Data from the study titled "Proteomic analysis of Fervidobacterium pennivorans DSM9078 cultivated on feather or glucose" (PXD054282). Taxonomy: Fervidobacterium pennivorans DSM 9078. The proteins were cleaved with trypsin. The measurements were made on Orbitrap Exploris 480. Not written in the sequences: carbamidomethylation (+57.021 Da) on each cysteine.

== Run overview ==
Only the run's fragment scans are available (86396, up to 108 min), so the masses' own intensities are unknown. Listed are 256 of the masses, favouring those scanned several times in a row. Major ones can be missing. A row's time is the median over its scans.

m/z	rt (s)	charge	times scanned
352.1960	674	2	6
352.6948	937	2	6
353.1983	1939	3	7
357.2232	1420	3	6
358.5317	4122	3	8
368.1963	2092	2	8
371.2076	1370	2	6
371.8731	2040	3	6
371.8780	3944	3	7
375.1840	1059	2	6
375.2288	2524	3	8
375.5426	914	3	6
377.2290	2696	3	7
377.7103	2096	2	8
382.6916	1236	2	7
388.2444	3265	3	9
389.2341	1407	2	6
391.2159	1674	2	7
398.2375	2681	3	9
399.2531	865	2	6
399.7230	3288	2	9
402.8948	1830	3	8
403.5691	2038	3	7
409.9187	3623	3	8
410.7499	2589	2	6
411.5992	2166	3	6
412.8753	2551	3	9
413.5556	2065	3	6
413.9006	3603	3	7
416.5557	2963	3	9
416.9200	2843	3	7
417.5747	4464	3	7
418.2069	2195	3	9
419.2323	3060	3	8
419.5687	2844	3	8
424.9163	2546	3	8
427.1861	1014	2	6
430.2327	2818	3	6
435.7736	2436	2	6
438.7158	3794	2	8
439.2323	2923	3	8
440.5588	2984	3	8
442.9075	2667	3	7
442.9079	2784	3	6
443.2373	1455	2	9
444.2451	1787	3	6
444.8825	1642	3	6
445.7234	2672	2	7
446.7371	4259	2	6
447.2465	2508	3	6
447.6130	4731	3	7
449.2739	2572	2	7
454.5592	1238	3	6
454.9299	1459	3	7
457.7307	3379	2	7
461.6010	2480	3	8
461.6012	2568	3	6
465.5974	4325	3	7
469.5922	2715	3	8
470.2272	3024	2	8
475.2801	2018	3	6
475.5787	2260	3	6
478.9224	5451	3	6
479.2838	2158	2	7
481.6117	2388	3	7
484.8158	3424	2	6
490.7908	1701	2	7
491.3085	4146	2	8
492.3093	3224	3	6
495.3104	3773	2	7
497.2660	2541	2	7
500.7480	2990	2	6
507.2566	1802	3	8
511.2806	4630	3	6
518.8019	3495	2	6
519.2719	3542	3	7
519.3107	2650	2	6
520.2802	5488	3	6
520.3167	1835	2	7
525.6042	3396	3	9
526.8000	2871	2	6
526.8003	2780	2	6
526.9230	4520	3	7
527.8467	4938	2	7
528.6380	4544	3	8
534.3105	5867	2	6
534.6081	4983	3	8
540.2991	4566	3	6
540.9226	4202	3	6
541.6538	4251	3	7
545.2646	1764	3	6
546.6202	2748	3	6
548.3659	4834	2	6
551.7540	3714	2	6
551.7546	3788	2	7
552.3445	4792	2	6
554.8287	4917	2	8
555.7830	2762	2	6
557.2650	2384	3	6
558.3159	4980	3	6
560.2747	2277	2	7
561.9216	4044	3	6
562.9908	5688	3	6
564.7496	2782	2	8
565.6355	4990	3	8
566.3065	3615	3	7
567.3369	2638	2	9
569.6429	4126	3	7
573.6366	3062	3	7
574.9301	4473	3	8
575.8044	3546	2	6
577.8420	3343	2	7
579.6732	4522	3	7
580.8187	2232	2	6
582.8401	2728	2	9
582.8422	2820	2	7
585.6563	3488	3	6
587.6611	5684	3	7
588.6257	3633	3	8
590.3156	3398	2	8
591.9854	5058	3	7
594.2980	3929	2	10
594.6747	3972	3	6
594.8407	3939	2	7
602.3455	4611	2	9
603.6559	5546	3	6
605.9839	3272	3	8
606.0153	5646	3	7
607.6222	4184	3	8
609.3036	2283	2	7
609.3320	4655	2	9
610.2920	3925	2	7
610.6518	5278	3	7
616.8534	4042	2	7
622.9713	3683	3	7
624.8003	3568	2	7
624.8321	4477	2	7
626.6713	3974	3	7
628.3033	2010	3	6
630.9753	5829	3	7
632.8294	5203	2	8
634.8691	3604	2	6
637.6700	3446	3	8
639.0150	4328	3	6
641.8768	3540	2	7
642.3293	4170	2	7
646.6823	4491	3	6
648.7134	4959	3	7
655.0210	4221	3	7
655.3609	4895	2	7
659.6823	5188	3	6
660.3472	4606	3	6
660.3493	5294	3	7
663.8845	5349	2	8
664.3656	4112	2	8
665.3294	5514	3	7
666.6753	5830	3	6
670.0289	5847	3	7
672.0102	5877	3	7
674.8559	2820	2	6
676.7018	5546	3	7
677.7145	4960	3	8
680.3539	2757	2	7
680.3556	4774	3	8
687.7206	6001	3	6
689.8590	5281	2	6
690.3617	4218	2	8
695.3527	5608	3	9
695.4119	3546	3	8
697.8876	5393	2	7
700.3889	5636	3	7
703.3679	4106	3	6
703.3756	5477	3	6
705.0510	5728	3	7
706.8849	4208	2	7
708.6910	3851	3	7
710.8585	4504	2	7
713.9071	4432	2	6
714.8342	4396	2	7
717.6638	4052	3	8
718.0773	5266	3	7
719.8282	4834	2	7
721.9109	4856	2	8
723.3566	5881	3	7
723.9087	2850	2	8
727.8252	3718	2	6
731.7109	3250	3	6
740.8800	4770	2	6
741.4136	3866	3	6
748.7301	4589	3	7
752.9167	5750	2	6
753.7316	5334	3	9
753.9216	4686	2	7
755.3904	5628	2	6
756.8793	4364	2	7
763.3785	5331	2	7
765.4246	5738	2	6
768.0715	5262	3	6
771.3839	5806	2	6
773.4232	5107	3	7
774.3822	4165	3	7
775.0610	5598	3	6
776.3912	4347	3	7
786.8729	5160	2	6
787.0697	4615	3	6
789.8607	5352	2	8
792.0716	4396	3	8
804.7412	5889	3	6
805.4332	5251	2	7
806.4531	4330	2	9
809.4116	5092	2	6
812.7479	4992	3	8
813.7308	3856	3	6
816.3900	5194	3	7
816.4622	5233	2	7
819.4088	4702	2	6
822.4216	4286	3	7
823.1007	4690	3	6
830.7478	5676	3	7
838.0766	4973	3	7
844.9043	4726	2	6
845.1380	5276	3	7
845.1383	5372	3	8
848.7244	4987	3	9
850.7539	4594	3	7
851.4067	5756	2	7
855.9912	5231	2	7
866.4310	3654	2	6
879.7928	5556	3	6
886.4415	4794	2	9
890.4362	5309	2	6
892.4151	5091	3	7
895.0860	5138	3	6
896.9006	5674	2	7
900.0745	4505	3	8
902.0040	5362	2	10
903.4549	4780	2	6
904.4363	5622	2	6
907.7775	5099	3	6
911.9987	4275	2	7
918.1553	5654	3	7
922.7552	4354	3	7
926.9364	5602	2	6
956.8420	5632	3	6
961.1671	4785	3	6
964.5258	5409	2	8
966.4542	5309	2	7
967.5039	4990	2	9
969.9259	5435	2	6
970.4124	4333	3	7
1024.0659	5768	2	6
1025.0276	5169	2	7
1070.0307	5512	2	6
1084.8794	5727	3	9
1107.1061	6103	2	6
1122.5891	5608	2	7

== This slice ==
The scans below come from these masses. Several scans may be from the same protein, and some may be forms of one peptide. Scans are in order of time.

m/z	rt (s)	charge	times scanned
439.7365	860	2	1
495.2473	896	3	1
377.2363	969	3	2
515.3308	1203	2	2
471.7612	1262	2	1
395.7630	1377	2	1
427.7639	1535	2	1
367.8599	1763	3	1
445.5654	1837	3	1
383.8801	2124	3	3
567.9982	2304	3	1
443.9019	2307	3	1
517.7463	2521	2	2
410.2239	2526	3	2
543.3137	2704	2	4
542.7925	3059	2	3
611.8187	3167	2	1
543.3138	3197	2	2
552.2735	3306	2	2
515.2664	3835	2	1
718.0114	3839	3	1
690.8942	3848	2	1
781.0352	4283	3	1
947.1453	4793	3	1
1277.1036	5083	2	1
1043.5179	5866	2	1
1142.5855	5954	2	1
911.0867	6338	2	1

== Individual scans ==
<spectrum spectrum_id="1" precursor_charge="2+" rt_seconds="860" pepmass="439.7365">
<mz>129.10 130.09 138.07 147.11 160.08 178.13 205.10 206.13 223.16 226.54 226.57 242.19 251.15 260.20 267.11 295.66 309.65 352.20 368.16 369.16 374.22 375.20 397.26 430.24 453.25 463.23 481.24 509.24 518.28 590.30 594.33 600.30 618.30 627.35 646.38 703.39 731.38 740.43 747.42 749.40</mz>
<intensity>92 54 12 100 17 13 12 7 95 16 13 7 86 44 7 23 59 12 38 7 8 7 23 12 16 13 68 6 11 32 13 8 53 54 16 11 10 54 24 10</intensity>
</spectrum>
Putative IDs:
#1 MTKEELK | secure
Source protein: Metal-sulfur cluster biosynthetic enzyme (Ferpe_1436, U3GJI7)
Fragment ions: [(129.10, "y1-H2O"), (130.09, "y1-NH3"), (147.11, "y1"), (205.10, "a2"), (242.19, "y2-H2O"), (260.20, "y2"), (374.22, "y6++"), (518.28, "y4"), (646.38, "y5"), (747.42, "y6")]
Apparently also in the isolation window: HLTEHLK/2 at m/z 439.25, with b2 251.15, b3 352.20, y3 397.26, b4 481.24, b5 618.30, y5 627.35, b6 731.38, y6 740.43

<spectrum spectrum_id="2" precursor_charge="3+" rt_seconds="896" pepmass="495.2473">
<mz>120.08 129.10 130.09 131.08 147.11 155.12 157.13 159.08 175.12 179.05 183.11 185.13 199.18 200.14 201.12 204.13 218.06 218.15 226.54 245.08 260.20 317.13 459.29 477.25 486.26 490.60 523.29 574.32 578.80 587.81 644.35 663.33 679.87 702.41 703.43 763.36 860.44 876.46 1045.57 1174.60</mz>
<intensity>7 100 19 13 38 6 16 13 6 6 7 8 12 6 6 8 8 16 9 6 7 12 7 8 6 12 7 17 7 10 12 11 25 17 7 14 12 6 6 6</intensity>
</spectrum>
Putative IDs:
#1 GTDEESKKELYGK | favoured
Source protein: Multisubunit Na+/H+ antiporter, MnhE subunit (Ferpe_2022, H9UEX6), if the peptide is right
Fragment ions: [(129.10, "y1-H2O"), (130.09, "y1-NH3"), (131.08, "a2"), (147.11, "y1"), (159.08, "b2"), (204.13, "y2"), (663.33, "y11++")]

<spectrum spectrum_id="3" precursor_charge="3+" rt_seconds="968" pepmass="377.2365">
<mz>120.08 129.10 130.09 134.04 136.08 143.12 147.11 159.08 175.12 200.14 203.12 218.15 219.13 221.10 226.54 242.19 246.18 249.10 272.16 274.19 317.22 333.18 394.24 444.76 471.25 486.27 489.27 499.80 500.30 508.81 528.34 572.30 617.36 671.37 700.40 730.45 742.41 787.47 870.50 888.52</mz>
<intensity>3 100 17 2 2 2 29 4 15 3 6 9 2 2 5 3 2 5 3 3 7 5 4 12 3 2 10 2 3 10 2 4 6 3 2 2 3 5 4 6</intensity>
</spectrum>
Putative IDs:
#1 IKTGLKGDVAK | secure
Source protein: Multisubunit Na+/H+ antiporter, MnhE subunit (Ferpe_2022, H9UEX6)
Fragment ions: [(129.10, "y1-H2O"), (130.09, "y1-NH3"), (147.11, "y1"), (159.08, "int. TG"), (200.14, "y2-H2O"), (218.15, "y2"), (242.19, "b2"), (272.16, "int. TGL"), (317.22, "y3"), (394.24, "y8++"), (444.76, "y9++"), (471.25, "y5-H2O"), (489.27, "y5"), (499.80, "y10-H2O++"), (500.30, "y10-NH3++"), (508.81, "y10++"), (617.36, "y6"), (730.45, "y7"), (787.47, "y8"), (870.50, "y9-H2O"), (888.52, "y9")]

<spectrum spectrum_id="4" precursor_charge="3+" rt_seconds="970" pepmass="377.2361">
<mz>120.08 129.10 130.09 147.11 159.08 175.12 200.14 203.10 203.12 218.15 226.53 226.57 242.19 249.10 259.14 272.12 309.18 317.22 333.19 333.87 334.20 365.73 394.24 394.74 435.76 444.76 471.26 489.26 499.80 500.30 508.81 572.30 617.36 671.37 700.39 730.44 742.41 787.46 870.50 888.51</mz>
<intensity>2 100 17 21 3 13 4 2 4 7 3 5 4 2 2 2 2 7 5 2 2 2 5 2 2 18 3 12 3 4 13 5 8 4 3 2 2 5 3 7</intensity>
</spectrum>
Same precursor as scan 3 and at about the same time. Recurring here: that scan's y5, y6, y7, y8, y8++, y9, y9++ and y10++.
Putative IDs:
#1 IKTGLKGDVAK | secure
Source protein: Multisubunit Na+/H+ antiporter, MnhE subunit (Ferpe_2022, H9UEX6)
Fragment ions: [(129.10, "y1-H2O"), (130.09, "y1-NH3"), (147.11, "y1"), (159.08, "int. TG"), (200.14, "y2-H2O"), (218.15, "y2"), (242.19, "b2"), (272.12, "int. GDV"), (309.18, "y6++"), (317.22, "y3"), (365.73, "y7++"), (394.24, "y8++"), (435.76, "y9-H2O++"), (444.76, "y9++"), (471.26, "y5-H2O"), (489.26, "y5"), (499.80, "y10-H2O++"), (500.30, "y10-NH3++"), (508.81, "y10++"), (617.36, "y6"), (730.44, "y7"), (787.46, "y8"), (870.50, "y9-H2O"), (888.51, "y9")]

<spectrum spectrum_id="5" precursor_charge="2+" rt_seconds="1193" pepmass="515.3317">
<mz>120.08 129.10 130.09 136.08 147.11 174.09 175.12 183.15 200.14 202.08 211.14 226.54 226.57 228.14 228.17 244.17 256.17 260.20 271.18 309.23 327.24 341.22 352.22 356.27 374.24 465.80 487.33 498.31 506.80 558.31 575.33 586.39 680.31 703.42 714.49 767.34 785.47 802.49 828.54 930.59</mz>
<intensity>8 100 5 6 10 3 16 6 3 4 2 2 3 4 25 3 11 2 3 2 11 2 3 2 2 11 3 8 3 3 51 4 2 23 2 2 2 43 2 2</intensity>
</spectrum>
Putative IDs:
#1 VKVKPGFVR | secure
Source protein: Multisubunit Na+/H+ antiporter, MnhE subunit (Ferpe_2022, H9UEX6)
Fragment ions: [(120.08, "imm(F)"), (175.12, "y1"), (211.14, "b2-NH3"), (228.17, "b2"), (309.23, "b3-H2O"), (327.24, "b3"), (352.22, "y6++"), (356.27, "int. KVK"), (465.80, "y8++"), (558.31, "y5-NH3"), (575.33, "y5"), (703.42, "y6"), (785.47, "y7-NH3"), (802.49, "y7"), (930.59, "y8")]
Apparently also in the isolation window: NSNKVINIK/2 at m/z 515.31, with y1 147.11, b2 202.08, y2 260.20, y3 374.24, y5 586.39, y6 714.49, y7 828.54

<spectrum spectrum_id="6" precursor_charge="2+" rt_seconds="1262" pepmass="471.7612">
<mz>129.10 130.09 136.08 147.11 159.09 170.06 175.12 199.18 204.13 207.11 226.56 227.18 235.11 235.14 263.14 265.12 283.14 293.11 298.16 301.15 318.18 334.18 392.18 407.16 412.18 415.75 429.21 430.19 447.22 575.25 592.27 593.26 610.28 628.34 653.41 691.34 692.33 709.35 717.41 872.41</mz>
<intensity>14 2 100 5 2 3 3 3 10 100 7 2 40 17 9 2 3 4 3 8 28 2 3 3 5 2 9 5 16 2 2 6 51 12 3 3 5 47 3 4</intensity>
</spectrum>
Putative IDs: no peptide assigned
Several fragments fit a peptide of similar m/z: AYVYENGK/2 at m/z 472.23, with y1 147.11, y2 204.13, b2 235.11, y3 318.18, b3 334.18, y4 447.22, y5 610.28, y6 709.35

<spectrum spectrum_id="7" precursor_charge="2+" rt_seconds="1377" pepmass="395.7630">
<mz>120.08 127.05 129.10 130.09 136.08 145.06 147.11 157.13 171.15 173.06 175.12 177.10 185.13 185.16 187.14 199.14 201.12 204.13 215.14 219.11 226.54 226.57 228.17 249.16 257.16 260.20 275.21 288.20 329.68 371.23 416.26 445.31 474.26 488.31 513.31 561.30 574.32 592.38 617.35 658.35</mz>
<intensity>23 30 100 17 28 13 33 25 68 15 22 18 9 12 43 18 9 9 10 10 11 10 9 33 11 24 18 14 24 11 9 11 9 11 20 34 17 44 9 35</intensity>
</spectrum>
Putative IDs:
#1 VVFAVKK | probable
Source protein: 1,4-alpha-glucan branching enzyme (Ferpe_1453, H9UDC9)
Fragment ions: [(120.08, "imm(F)"), (129.10, "y1-H2O"), (130.09, "y1-NH3"), (147.11, "y1"), (171.15, "a2"), (199.14, "b2"), (275.21, "y2"), (445.31, "y4"), (592.38, "y5")]

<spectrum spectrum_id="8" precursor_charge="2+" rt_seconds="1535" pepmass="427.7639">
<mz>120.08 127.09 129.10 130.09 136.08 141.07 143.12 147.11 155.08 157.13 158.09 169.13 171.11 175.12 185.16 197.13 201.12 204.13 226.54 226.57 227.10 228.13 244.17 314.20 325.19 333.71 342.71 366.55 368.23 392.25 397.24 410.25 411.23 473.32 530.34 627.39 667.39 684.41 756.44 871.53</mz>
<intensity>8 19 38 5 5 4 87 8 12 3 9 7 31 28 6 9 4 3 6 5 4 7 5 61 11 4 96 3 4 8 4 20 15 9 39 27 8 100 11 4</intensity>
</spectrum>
Putative IDs: none found

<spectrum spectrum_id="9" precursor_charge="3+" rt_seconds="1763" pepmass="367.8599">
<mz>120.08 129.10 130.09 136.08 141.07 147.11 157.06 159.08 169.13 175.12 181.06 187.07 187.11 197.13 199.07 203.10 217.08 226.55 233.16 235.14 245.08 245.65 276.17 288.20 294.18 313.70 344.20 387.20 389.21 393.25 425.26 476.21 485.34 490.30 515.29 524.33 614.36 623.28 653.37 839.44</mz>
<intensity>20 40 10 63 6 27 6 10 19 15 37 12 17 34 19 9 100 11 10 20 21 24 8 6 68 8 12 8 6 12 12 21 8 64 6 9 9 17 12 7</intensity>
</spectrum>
Putative IDs:
#1 YVGEEVHLR | secure
Source protein: Iron-only hydrogenase maturation protein HydE (Ferpe_0287, H9UA85)
Fragment ions: [(136.08, "imm(Y)"), (175.12, "y1"), (235.14, "a2"), (288.20, "y2"), (425.26, "y3"), (524.33, "y4"), (653.37, "y5"), (839.44, "y7")]

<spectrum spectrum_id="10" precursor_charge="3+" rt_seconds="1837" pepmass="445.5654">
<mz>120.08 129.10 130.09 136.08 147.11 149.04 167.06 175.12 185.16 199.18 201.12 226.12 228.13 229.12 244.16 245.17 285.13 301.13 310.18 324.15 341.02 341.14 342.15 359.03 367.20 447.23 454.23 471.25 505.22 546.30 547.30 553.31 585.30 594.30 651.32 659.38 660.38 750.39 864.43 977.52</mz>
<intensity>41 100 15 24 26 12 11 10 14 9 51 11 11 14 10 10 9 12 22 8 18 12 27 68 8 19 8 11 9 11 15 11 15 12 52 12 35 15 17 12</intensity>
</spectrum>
Putative IDs:
#1 NDKLNVGFHYK | secure
Source protein: 1,4-alpha-glucan branching enzyme (Ferpe_1453, H9UDC9)
Fragment ions: [(120.08, "imm(F)"), (129.10, "y1-H2O"), (130.09, "y1-NH3"), (136.08, "imm(Y)"), (147.11, "y1"), (310.18, "y2"), (341.14, "b3-NH3"), (342.15, "int. GFH"), (447.23, "y3"), (454.23, "b4-NH3"), (471.25, "b4"), (505.22, "int. GFHY"), (553.31, "y9++"), (585.30, "b5"), (594.30, "y4"), (651.32, "y5"), (750.39, "y6"), (864.43, "y7"), (977.52, "y8")]

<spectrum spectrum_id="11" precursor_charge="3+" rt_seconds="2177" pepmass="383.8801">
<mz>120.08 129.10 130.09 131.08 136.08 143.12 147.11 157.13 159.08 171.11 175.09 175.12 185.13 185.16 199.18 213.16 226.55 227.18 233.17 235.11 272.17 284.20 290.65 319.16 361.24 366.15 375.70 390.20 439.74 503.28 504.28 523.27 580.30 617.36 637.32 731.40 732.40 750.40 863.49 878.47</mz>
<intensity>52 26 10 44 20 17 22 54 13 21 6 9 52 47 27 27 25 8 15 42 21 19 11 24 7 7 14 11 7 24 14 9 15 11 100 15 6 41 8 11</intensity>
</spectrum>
Putative IDs:
#1 SALFNLKNDK | secure
Source protein: 1,4-alpha-glucan branching enzyme (Ferpe_1453, H9UDC9)
Fragment ions: [(120.08, "imm(F)"), (129.10, "y1-H2O"), (130.09, "y1-NH3"), (131.08, "a2"), (147.11, "y1"), (159.08, "b2"), (439.74, "y7++"), (504.28, "y4"), (617.36, "y5"), (731.40, "y6"), (878.47, "y7")]

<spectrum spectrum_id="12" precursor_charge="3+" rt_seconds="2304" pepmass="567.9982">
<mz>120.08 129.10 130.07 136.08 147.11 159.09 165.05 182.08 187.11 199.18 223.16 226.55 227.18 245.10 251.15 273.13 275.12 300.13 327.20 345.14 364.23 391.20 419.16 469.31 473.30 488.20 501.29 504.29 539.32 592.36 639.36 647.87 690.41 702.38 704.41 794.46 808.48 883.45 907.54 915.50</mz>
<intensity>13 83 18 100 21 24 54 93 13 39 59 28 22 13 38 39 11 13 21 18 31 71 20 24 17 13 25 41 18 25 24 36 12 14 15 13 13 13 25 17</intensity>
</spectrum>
Putative IDs: unidentified

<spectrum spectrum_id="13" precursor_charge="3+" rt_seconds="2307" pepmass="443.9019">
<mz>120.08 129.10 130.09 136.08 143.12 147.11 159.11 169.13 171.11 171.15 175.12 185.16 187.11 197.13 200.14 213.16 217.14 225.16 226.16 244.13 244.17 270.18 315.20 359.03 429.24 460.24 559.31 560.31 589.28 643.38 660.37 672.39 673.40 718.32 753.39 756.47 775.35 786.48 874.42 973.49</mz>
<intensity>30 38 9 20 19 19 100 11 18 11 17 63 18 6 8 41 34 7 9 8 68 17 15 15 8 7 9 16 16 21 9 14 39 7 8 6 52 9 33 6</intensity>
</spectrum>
Putative IDs:
#1 SVGLVVGEGYGHR | secure
Source protein: Iron-only hydrogenase maturation protein HydE (Ferpe_0287, H9UA85)
Fragment ions: [(136.08, "imm(Y)"), (159.11, "a2"), (175.12, "y1"), (187.11, "b2"), (244.13, "b3"), (270.18, "int. VGL"), (589.28, "y5"), (718.32, "y6"), (775.35, "y7"), (874.42, "y8"), (973.49, "y9")]

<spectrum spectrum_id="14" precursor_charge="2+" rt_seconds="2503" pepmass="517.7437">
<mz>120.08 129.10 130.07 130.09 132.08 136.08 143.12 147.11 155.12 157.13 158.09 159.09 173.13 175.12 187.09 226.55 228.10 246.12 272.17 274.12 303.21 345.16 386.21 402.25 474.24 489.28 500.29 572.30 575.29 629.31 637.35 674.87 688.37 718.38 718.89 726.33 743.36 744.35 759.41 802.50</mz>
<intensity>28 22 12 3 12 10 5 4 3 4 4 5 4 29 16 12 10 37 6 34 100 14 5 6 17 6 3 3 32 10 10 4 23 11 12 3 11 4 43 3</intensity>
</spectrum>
Putative IDs:
#1 GSFNGWNPR | secure
Source protein: 1,4-alpha-glucan branching enzyme (Ferpe_1453, H9UDC9)
Fragment ions: [(120.08, "imm(F)"), (158.09, "y1-NH3"), (159.09, "imm(W)"), (175.12, "y1"), (272.17, "y2"), (274.12, "b3-H2O"), (386.21, "y3"), (572.30, "y4"), (629.31, "y5"), (726.33, "y6-NH3"), (743.36, "y6")]

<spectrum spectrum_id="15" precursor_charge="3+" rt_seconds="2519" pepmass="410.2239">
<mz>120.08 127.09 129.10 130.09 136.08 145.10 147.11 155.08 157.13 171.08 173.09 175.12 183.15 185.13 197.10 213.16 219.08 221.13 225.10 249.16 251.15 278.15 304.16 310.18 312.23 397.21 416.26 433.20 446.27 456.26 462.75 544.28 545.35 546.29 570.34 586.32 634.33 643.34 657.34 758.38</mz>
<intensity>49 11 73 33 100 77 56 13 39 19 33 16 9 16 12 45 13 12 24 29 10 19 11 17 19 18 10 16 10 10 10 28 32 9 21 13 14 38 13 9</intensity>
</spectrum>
Putative IDs:
#1 AKDTGLVFSYK | secure
Source protein: 1,4-alpha-glucan branching enzyme (Ferpe_1453, H9UDC9)
Fragment ions: [(120.08, "imm(F)"), (129.10, "y1-H2O"), (130.09, "y1-NH3"), (136.08, "imm(Y)"), (147.11, "y1"), (310.18, "y2"), (397.21, "y3"), (544.28, "y4"), (586.32, "b6"), (643.34, "y5")]

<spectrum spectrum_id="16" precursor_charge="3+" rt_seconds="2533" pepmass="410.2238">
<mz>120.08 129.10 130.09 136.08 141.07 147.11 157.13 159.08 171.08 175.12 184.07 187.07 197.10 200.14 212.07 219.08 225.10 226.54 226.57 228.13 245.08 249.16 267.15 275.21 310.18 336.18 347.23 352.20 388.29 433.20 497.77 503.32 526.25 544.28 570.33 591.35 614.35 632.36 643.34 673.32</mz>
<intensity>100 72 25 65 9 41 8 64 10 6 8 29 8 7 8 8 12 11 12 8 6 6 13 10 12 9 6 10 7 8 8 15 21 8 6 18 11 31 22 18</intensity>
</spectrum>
Same precursor as scan 15 and at about the same time. The peaks in common include that scan's y1, y2 and y5.
Putative IDs:
#1 AKDTGLVFSYK | secure
Source protein: 1,4-alpha-glucan branching enzyme (Ferpe_1453, H9UDC9)
Fragment ions: [(120.08, "imm(F)"), (129.10, "y1-H2O"), (130.09, "y1-NH3"), (136.08, "imm(Y)"), (147.11, "y1"), (200.14, "b2"), (310.18, "y2"), (643.34, "y5")]

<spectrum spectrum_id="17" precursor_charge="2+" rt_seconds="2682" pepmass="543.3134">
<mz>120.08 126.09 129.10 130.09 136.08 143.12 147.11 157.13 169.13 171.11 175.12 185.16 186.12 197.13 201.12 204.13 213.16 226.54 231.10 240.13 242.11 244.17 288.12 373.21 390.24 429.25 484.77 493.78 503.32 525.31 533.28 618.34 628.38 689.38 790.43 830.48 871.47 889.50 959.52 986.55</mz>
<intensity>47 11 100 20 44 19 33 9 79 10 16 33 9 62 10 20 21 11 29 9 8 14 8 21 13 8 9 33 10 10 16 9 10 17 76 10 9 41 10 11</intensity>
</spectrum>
Putative IDs:
#1 VTPGLSIVDGK | secure
Source protein: 1,4-alpha-glucan branching enzyme (Ferpe_1453, H9UDC9)
Fragment ions: [(129.10, "y1-H2O"), (130.09, "y1-NH3"), (147.11, "y1"), (186.12, "y2-H2O"), (201.12, "b2"), (204.13, "y2"), (484.77, "y10-H2O++"), (493.78, "y10++"), (618.34, "y6"), (986.55, "y10")]

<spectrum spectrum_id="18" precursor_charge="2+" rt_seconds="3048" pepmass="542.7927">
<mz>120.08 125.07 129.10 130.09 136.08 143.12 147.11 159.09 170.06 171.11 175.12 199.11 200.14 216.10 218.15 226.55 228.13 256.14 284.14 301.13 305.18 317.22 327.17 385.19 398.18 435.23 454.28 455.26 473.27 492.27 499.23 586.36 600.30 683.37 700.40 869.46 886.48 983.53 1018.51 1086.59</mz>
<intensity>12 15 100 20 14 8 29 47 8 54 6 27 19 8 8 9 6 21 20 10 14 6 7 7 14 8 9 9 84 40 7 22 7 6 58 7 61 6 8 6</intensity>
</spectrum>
Putative IDs:
#1 TPWNLPAGTK | secure
Source protein: 1,4-alpha-glucan branching enzyme (Ferpe_1453, H9UDC9)
Fragment ions: [(129.10, "y1-H2O"), (130.09, "y1-NH3"), (147.11, "y1"), (159.09, "imm(W)"), (171.11, "a2"), (199.11, "b2"), (228.13, "y5-H2O++"), (256.14, "int. PW-CO"), (284.14, "int. PW"), (301.13, "int. WN"), (305.18, "y3"), (327.17, "int. PAGT"), (385.19, "b3"), (398.18, "int. PWN"), (435.23, "y8-NH3++"), (455.26, "y5-H2O"), (473.27, "y5"), (492.27, "y9++"), (499.23, "b4"), (586.36, "y6"), (683.37, "y7-NH3"), (700.40, "y7"), (869.46, "y8-NH3"), (886.48, "y8"), (983.53, "y9")]

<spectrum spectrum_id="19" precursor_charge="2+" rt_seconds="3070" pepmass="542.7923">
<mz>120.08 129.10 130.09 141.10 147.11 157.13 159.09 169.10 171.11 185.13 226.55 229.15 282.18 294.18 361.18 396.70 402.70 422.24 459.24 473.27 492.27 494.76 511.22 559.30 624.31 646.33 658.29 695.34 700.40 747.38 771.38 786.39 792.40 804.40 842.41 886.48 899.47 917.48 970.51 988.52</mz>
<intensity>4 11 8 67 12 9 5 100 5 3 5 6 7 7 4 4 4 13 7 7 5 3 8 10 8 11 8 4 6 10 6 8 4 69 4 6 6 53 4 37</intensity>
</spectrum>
The same precursor as scan 18 and at about the same time. Recurring here: that scan's y1, y5, y7, y8 and y9++.
Putative IDs:
#1 TPWNLPAGTK | probable
Source protein: 1,4-alpha-glucan branching enzyme (Ferpe_1453, H9UDC9)
Fragment ions: [(129.10, "y1-H2O"), (130.09, "y1-NH3"), (147.11, "y1"), (159.09, "imm(W)"), (171.11, "a2"), (473.27, "y5"), (492.27, "y9++"), (700.40, "y7"), (886.48, "y8")]

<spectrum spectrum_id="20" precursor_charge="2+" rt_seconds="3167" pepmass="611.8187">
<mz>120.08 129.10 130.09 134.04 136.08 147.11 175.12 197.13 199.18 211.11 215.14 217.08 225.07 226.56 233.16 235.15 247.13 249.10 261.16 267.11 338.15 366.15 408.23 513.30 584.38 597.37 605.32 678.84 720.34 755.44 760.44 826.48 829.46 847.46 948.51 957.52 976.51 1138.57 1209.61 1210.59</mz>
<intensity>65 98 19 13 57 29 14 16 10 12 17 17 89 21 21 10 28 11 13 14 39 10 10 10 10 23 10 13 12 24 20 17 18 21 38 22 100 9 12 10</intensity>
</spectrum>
Putative IDs: unknown

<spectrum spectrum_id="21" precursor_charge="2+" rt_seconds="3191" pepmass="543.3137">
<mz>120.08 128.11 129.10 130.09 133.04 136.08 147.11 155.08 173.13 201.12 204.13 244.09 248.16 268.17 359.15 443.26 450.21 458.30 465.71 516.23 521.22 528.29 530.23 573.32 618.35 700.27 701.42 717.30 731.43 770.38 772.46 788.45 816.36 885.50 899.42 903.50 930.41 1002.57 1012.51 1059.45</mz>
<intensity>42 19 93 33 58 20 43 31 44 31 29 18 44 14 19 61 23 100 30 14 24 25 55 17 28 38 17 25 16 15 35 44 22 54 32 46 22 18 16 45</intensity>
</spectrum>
Same precursor as scan 17, but 8 min later. Shared peaks include that scan's b2, y1, y2 and y6.
Putative IDs:
#1 VTPGLSIVDGK | secure
Source protein: 1,4-alpha-glucan branching enzyme (Ferpe_1453, H9UDC9)
Fragment ions: [(129.10, "y1-H2O"), (130.09, "y1-NH3"), (147.11, "y1"), (173.13, "a2"), (201.12, "b2"), (204.13, "y2"), (268.17, "int. PGL"), (443.26, "y9++"), (618.35, "y6"), (731.43, "y7"), (788.45, "y8"), (885.50, "y9")]

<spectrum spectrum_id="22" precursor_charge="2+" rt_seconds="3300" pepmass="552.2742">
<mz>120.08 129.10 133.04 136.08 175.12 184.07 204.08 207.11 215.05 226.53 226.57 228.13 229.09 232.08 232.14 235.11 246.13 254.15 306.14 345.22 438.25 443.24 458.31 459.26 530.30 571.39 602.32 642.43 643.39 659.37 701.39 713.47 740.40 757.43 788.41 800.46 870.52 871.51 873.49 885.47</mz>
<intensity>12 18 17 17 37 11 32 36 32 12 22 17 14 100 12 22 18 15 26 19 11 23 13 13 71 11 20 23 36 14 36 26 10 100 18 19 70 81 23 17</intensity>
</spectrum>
Putative IDs:
#1 MSPEEIIER | probable
Source protein: Iron-only hydrogenase maturation protein HydE (Ferpe_0287, H9UA85)
Fragment ions: [(175.12, "y1"), (443.24, "y7++"), (659.37, "y5"), (788.41, "y6"), (885.47, "y7")]
Apparently also in the isolation window: ACINIANLGR/2 at m/z 551.30, with b2 232.08, y2 232.14, y3 345.22, y4 459.26, y5 530.30, y6 643.39, y7 757.43, y8 870.52

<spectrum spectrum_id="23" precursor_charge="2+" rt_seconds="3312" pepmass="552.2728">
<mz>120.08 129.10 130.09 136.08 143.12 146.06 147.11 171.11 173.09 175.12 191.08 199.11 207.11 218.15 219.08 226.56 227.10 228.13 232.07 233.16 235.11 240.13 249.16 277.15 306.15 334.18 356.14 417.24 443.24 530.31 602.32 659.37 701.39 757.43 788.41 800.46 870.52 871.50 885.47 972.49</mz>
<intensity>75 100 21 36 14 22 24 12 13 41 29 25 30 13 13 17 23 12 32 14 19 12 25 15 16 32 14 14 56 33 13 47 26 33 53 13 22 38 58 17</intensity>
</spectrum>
Same precursor as scan 22 and at about the same time. Recurring here: scan 22's y1, y5, y6, y7 and y7++.
Putative IDs:
#1 MSPEEIIER | secure
Source protein: Iron-only hydrogenase maturation protein HydE (Ferpe_0287, H9UA85)
Fragment ions: [(175.12, "y1"), (191.08, "a2"), (219.08, "b2"), (356.14, "int. PEE"), (417.24, "y3"), (443.24, "y7++"), (659.37, "y5"), (788.41, "y6"), (885.47, "y7"), (972.49, "y8")]

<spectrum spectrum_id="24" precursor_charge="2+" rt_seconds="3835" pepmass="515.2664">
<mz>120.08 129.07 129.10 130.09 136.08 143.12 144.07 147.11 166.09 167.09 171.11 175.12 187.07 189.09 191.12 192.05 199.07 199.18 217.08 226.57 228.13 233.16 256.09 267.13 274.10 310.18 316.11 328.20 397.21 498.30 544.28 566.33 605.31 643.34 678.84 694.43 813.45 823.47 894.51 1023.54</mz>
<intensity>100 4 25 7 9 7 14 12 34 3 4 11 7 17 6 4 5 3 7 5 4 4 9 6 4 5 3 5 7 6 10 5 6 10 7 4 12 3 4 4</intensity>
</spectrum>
Against scan 16, the neutral mass is about 199.13 Da lighter. The peaks in common include scan 16's y1, y2 and y5.
Putative IDs:
#1 DTGLVFSYK | secure
Source protein: 1,4-alpha-glucan branching enzyme (Ferpe_1453, H9UDC9)
Fragment ions: [(120.08, "imm(F)"), (129.10, "y1-H2O"), (130.09, "y1-NH3"), (136.08, "imm(Y)"), (143.12, "int. GL-CO"), (147.11, "y1"), (171.11, "int. GL"), (189.09, "a2"), (199.07, "b2-H2O"), (217.08, "b2"), (256.09, "b3-H2O"), (274.10, "b3"), (310.18, "y2"), (397.21, "y3"), (544.28, "y4"), (643.34, "y5"), (813.45, "y7")]

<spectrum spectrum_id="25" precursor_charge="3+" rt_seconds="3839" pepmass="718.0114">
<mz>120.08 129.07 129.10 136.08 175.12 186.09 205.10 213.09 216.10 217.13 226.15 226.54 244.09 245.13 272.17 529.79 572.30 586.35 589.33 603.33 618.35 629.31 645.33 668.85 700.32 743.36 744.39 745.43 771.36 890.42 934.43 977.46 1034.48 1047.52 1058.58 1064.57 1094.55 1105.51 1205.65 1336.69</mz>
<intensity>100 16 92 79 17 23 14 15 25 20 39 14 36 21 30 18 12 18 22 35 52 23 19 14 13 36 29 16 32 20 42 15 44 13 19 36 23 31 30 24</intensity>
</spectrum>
Against scan 14, the neutral mass is about 1117.54 Da heavier. Shared peaks include scan 14's y1, y2, y4, y5 and y6.
Putative IDs:
#1 KENAQEAYLAGSFNGWNPR | secure
Source protein: 1,4-alpha-glucan branching enzyme (Ferpe_1453, H9UDC9)
Fragment ions: [(120.08, "imm(F)"), (129.07, "int. AG"), (136.08, "imm(Y)"), (175.12, "y1"), (186.09, "int. NA"), (216.10, "int. AGS"), (244.09, "int. EN"), (272.17, "y2"), (572.30, "y4"), (629.31, "y5"), (700.32, "b6"), (743.36, "y6"), (771.36, "b7"), (890.42, "y7"), (934.43, "b8"), (977.46, "y8"), (1034.48, "y9"), (1047.52, "b9"), (1105.51, "y10")]

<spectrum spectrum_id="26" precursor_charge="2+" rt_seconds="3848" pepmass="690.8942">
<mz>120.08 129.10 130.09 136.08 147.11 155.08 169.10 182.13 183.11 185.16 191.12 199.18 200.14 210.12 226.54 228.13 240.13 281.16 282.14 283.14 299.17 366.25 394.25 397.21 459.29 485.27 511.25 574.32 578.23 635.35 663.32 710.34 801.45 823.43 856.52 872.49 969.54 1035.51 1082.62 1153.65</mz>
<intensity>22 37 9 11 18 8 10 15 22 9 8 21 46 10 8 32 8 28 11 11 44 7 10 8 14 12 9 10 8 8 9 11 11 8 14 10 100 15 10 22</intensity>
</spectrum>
Putative IDs: not identified

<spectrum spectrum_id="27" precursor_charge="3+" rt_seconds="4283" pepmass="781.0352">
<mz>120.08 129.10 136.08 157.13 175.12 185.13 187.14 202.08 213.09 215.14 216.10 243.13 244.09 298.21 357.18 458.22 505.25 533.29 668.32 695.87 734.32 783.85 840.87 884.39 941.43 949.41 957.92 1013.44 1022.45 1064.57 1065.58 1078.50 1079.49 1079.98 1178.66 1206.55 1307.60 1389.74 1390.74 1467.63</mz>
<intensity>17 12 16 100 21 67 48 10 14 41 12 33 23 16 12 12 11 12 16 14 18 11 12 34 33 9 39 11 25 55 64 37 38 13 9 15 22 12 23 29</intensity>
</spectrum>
Putative IDs:
#1 AIIEFSNVCTQHCLYCGLR | secure
Source protein: Iron-only hydrogenase maturation protein HydE (Ferpe_0287, H9UA85)
Fragment ions: [(120.08, "imm(F)"), (136.08, "imm(Y)"), (157.13, "a2"), (175.12, "y1"), (185.13, "b2"), (202.08, "int. SN"), (215.14, "int. IE-CO"), (243.13, "int. IE"), (298.21, "b3"), (505.25, "y4"), (668.32, "y5"), (734.32, "y11++"), (783.85, "y12++"), (840.87, "y13++"), (884.39, "y14++"), (941.43, "y7"), (949.41, "y15-NH3++"), (957.92, "y15++"), (1013.44, "y16-H2O++"), (1022.45, "y16++"), (1078.50, "y8"), (1079.49, "y8 isotope"), (1206.55, "y9"), (1307.60, "y10"), (1467.63, "y11")]

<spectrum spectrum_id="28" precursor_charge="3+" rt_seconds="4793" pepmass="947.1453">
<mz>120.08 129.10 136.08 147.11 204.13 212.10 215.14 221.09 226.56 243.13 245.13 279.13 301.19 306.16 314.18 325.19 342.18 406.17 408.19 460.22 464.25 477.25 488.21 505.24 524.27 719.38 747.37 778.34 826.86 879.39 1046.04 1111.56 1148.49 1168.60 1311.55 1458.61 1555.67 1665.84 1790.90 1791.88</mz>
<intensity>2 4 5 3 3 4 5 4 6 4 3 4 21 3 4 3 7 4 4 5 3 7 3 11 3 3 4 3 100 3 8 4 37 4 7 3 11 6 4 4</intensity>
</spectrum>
Putative IDs:
#1 YGANVIMPNLTPNPYRPNYSLYPGK | probable
Source protein: Iron-only hydrogenase maturation protein HydE (Ferpe_0287, H9UA85)
Fragment ions: [(129.10, "y1-H2O"), (136.08, "imm(Y)"), (147.11, "y1"), (204.13, "y2"), (221.09, "b2"), (301.19, "y3"), (325.19, "int. PNL"), (342.18, "int. GANV"), (406.17, "b4"), (464.25, "y4"), (477.25, "a5"), (488.21, "b5-NH3"), (505.24, "b5"), (1046.04, "y18++"), (1111.56, "y19++"), (1665.84, "y14")]

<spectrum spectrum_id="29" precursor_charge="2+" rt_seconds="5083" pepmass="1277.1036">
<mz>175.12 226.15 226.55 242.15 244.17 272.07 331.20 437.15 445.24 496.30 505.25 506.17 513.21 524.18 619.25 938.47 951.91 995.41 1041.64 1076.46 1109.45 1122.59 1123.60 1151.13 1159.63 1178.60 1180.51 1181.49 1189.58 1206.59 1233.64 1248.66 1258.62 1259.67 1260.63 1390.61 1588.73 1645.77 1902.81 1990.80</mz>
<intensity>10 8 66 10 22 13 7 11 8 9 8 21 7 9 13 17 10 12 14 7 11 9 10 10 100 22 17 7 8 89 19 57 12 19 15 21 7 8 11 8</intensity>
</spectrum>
Putative IDs: no reliable match

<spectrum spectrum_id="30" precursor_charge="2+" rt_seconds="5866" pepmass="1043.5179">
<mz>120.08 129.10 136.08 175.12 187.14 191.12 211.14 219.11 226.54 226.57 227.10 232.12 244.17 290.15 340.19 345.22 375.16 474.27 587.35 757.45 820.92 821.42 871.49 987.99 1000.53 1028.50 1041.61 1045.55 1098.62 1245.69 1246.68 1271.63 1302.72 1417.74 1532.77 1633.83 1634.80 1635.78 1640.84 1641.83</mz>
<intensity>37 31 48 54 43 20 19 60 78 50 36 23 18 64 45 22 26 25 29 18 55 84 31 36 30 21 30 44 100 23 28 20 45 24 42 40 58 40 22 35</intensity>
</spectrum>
Putative IDs:
#1 AFAYTDDGFGGLNAVIEVAR | secure
Source protein: 1,4-alpha-glucan branching enzyme (Ferpe_1453, H9UDC9)
Fragment ions: [(120.08, "imm(F)"), (136.08, "imm(Y)"), (175.12, "y1"), (191.12, "a2"), (219.11, "b2"), (290.15, "b3"), (345.22, "y3"), (474.27, "y4"), (587.35, "y5"), (757.45, "y7"), (871.49, "y8"), (1041.61, "y10"), (1098.62, "y11"), (1245.69, "y12"), (1302.72, "y13"), (1417.74, "y14"), (1532.77, "y15"), (1633.83, "y16")]

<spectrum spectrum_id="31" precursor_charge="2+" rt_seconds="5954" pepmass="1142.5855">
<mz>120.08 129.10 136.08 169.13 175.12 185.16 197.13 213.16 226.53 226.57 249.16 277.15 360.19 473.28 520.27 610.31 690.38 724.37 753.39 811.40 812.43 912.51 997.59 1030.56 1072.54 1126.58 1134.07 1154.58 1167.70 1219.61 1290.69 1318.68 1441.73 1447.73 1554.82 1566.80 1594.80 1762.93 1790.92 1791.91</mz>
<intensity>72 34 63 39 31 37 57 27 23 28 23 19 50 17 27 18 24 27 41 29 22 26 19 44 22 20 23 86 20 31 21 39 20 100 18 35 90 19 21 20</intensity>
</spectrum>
Putative IDs: not identified

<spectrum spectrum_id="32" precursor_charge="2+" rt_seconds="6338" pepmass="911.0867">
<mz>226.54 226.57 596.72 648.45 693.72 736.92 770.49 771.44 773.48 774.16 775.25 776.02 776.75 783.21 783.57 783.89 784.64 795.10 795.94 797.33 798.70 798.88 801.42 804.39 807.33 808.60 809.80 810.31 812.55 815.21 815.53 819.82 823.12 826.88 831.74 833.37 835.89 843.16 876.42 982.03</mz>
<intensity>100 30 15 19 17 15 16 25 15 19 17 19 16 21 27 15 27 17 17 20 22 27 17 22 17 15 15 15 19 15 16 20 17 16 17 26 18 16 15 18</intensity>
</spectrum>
Putative IDs: no reliable match

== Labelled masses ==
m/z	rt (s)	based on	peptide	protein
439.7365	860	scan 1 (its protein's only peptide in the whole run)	MTKEELK	Metal-sulfur cluster biosynthetic enzyme (U3GJI7) (rests on one peptide)
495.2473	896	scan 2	GTDEESKKELYGK (uncertain)	Multisubunit Na+/H+ antiporter, MnhE subunit (H9UEX6), if the peptide is right
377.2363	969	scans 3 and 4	IKTGLKGDVAK	Multisubunit Na+/H+ antiporter, MnhE subunit (H9UEX6)
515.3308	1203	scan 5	VKVKPGFVR	Multisubunit Na+/H+ antiporter, MnhE subunit (H9UEX6)
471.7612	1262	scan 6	not assigned	-
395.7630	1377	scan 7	VVFAVKK	1,4-alpha-glucan branching enzyme (H9UDC9)
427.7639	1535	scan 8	not assigned	-
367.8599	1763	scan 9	YVGEEVHLR	Iron-only hydrogenase maturation protein HydE (H9UA85)
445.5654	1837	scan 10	NDKLNVGFHYK	1,4-alpha-glucan branching enzyme (H9UDC9)
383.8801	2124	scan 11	SALFNLKNDK	1,4-alpha-glucan branching enzyme (H9UDC9)
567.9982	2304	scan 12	not assigned	-
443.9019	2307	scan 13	SVGLVVGEGYGHR	Iron-only hydrogenase maturation protein HydE (H9UA85)
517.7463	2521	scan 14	GSFNGWNPR	1,4-alpha-glucan branching enzyme (H9UDC9)
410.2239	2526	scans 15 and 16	AKDTGLVFSYK	1,4-alpha-glucan branching enzyme (H9UDC9)
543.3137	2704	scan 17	VTPGLSIVDGK	1,4-alpha-glucan branching enzyme (H9UDC9)
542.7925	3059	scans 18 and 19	TPWNLPAGTK	1,4-alpha-glucan branching enzyme (H9UDC9)
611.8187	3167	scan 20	not assigned	-
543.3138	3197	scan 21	VTPGLSIVDGK	1,4-alpha-glucan branching enzyme (H9UDC9)
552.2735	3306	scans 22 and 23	MSPEEIIER	Iron-only hydrogenase maturation protein HydE (H9UA85)
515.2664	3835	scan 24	DTGLVFSYK	1,4-alpha-glucan branching enzyme (H9UDC9)
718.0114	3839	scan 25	KENAQEAYLAGSFNGWNPR	1,4-alpha-glucan branching enzyme (H9UDC9)
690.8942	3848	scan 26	not assigned	-
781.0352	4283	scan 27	AIIEFSNVCTQHCLYCGLR	Iron-only hydrogenase maturation protein HydE (H9UA85)
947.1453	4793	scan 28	YGANVIMPNLTPNPYRPNYSLYPGK	Iron-only hydrogenase maturation protein HydE (H9UA85)
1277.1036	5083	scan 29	not assigned	-
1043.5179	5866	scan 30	AFAYTDDGFGGLNAVIEVAR	1,4-alpha-glucan branching enzyme (H9UDC9)
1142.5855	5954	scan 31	not assigned	-
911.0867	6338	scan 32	not assigned	-

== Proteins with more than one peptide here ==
- Scans 3, 4 and 5: 2 peptides of Multisubunit Na+/H+ antiporter, MnhE subunit (Ferpe_2022, H9UEX6). These scans cover residues 86-105 of its 159 residues. Scan 2 may belong here too.
- Scans 7, 10, 11, 14, 15, 16, 17, 18, 19, 21, 24, 25 and 30: 10 peptides of 1,4-alpha-glucan branching enzyme (Ferpe_1453, H9UDC9). These scans cover residues 221-240, 276-311 and 442-480 of its 662 residues.
- Scans 9, 13, 22, 23, 27 and 28: 5 peptides of Iron-only hydrogenase maturation protein HydE (Ferpe_0287, H9UA85). These scans cover residues 39-66, 77-85, 278-302 and 322-334 of its 350 residues.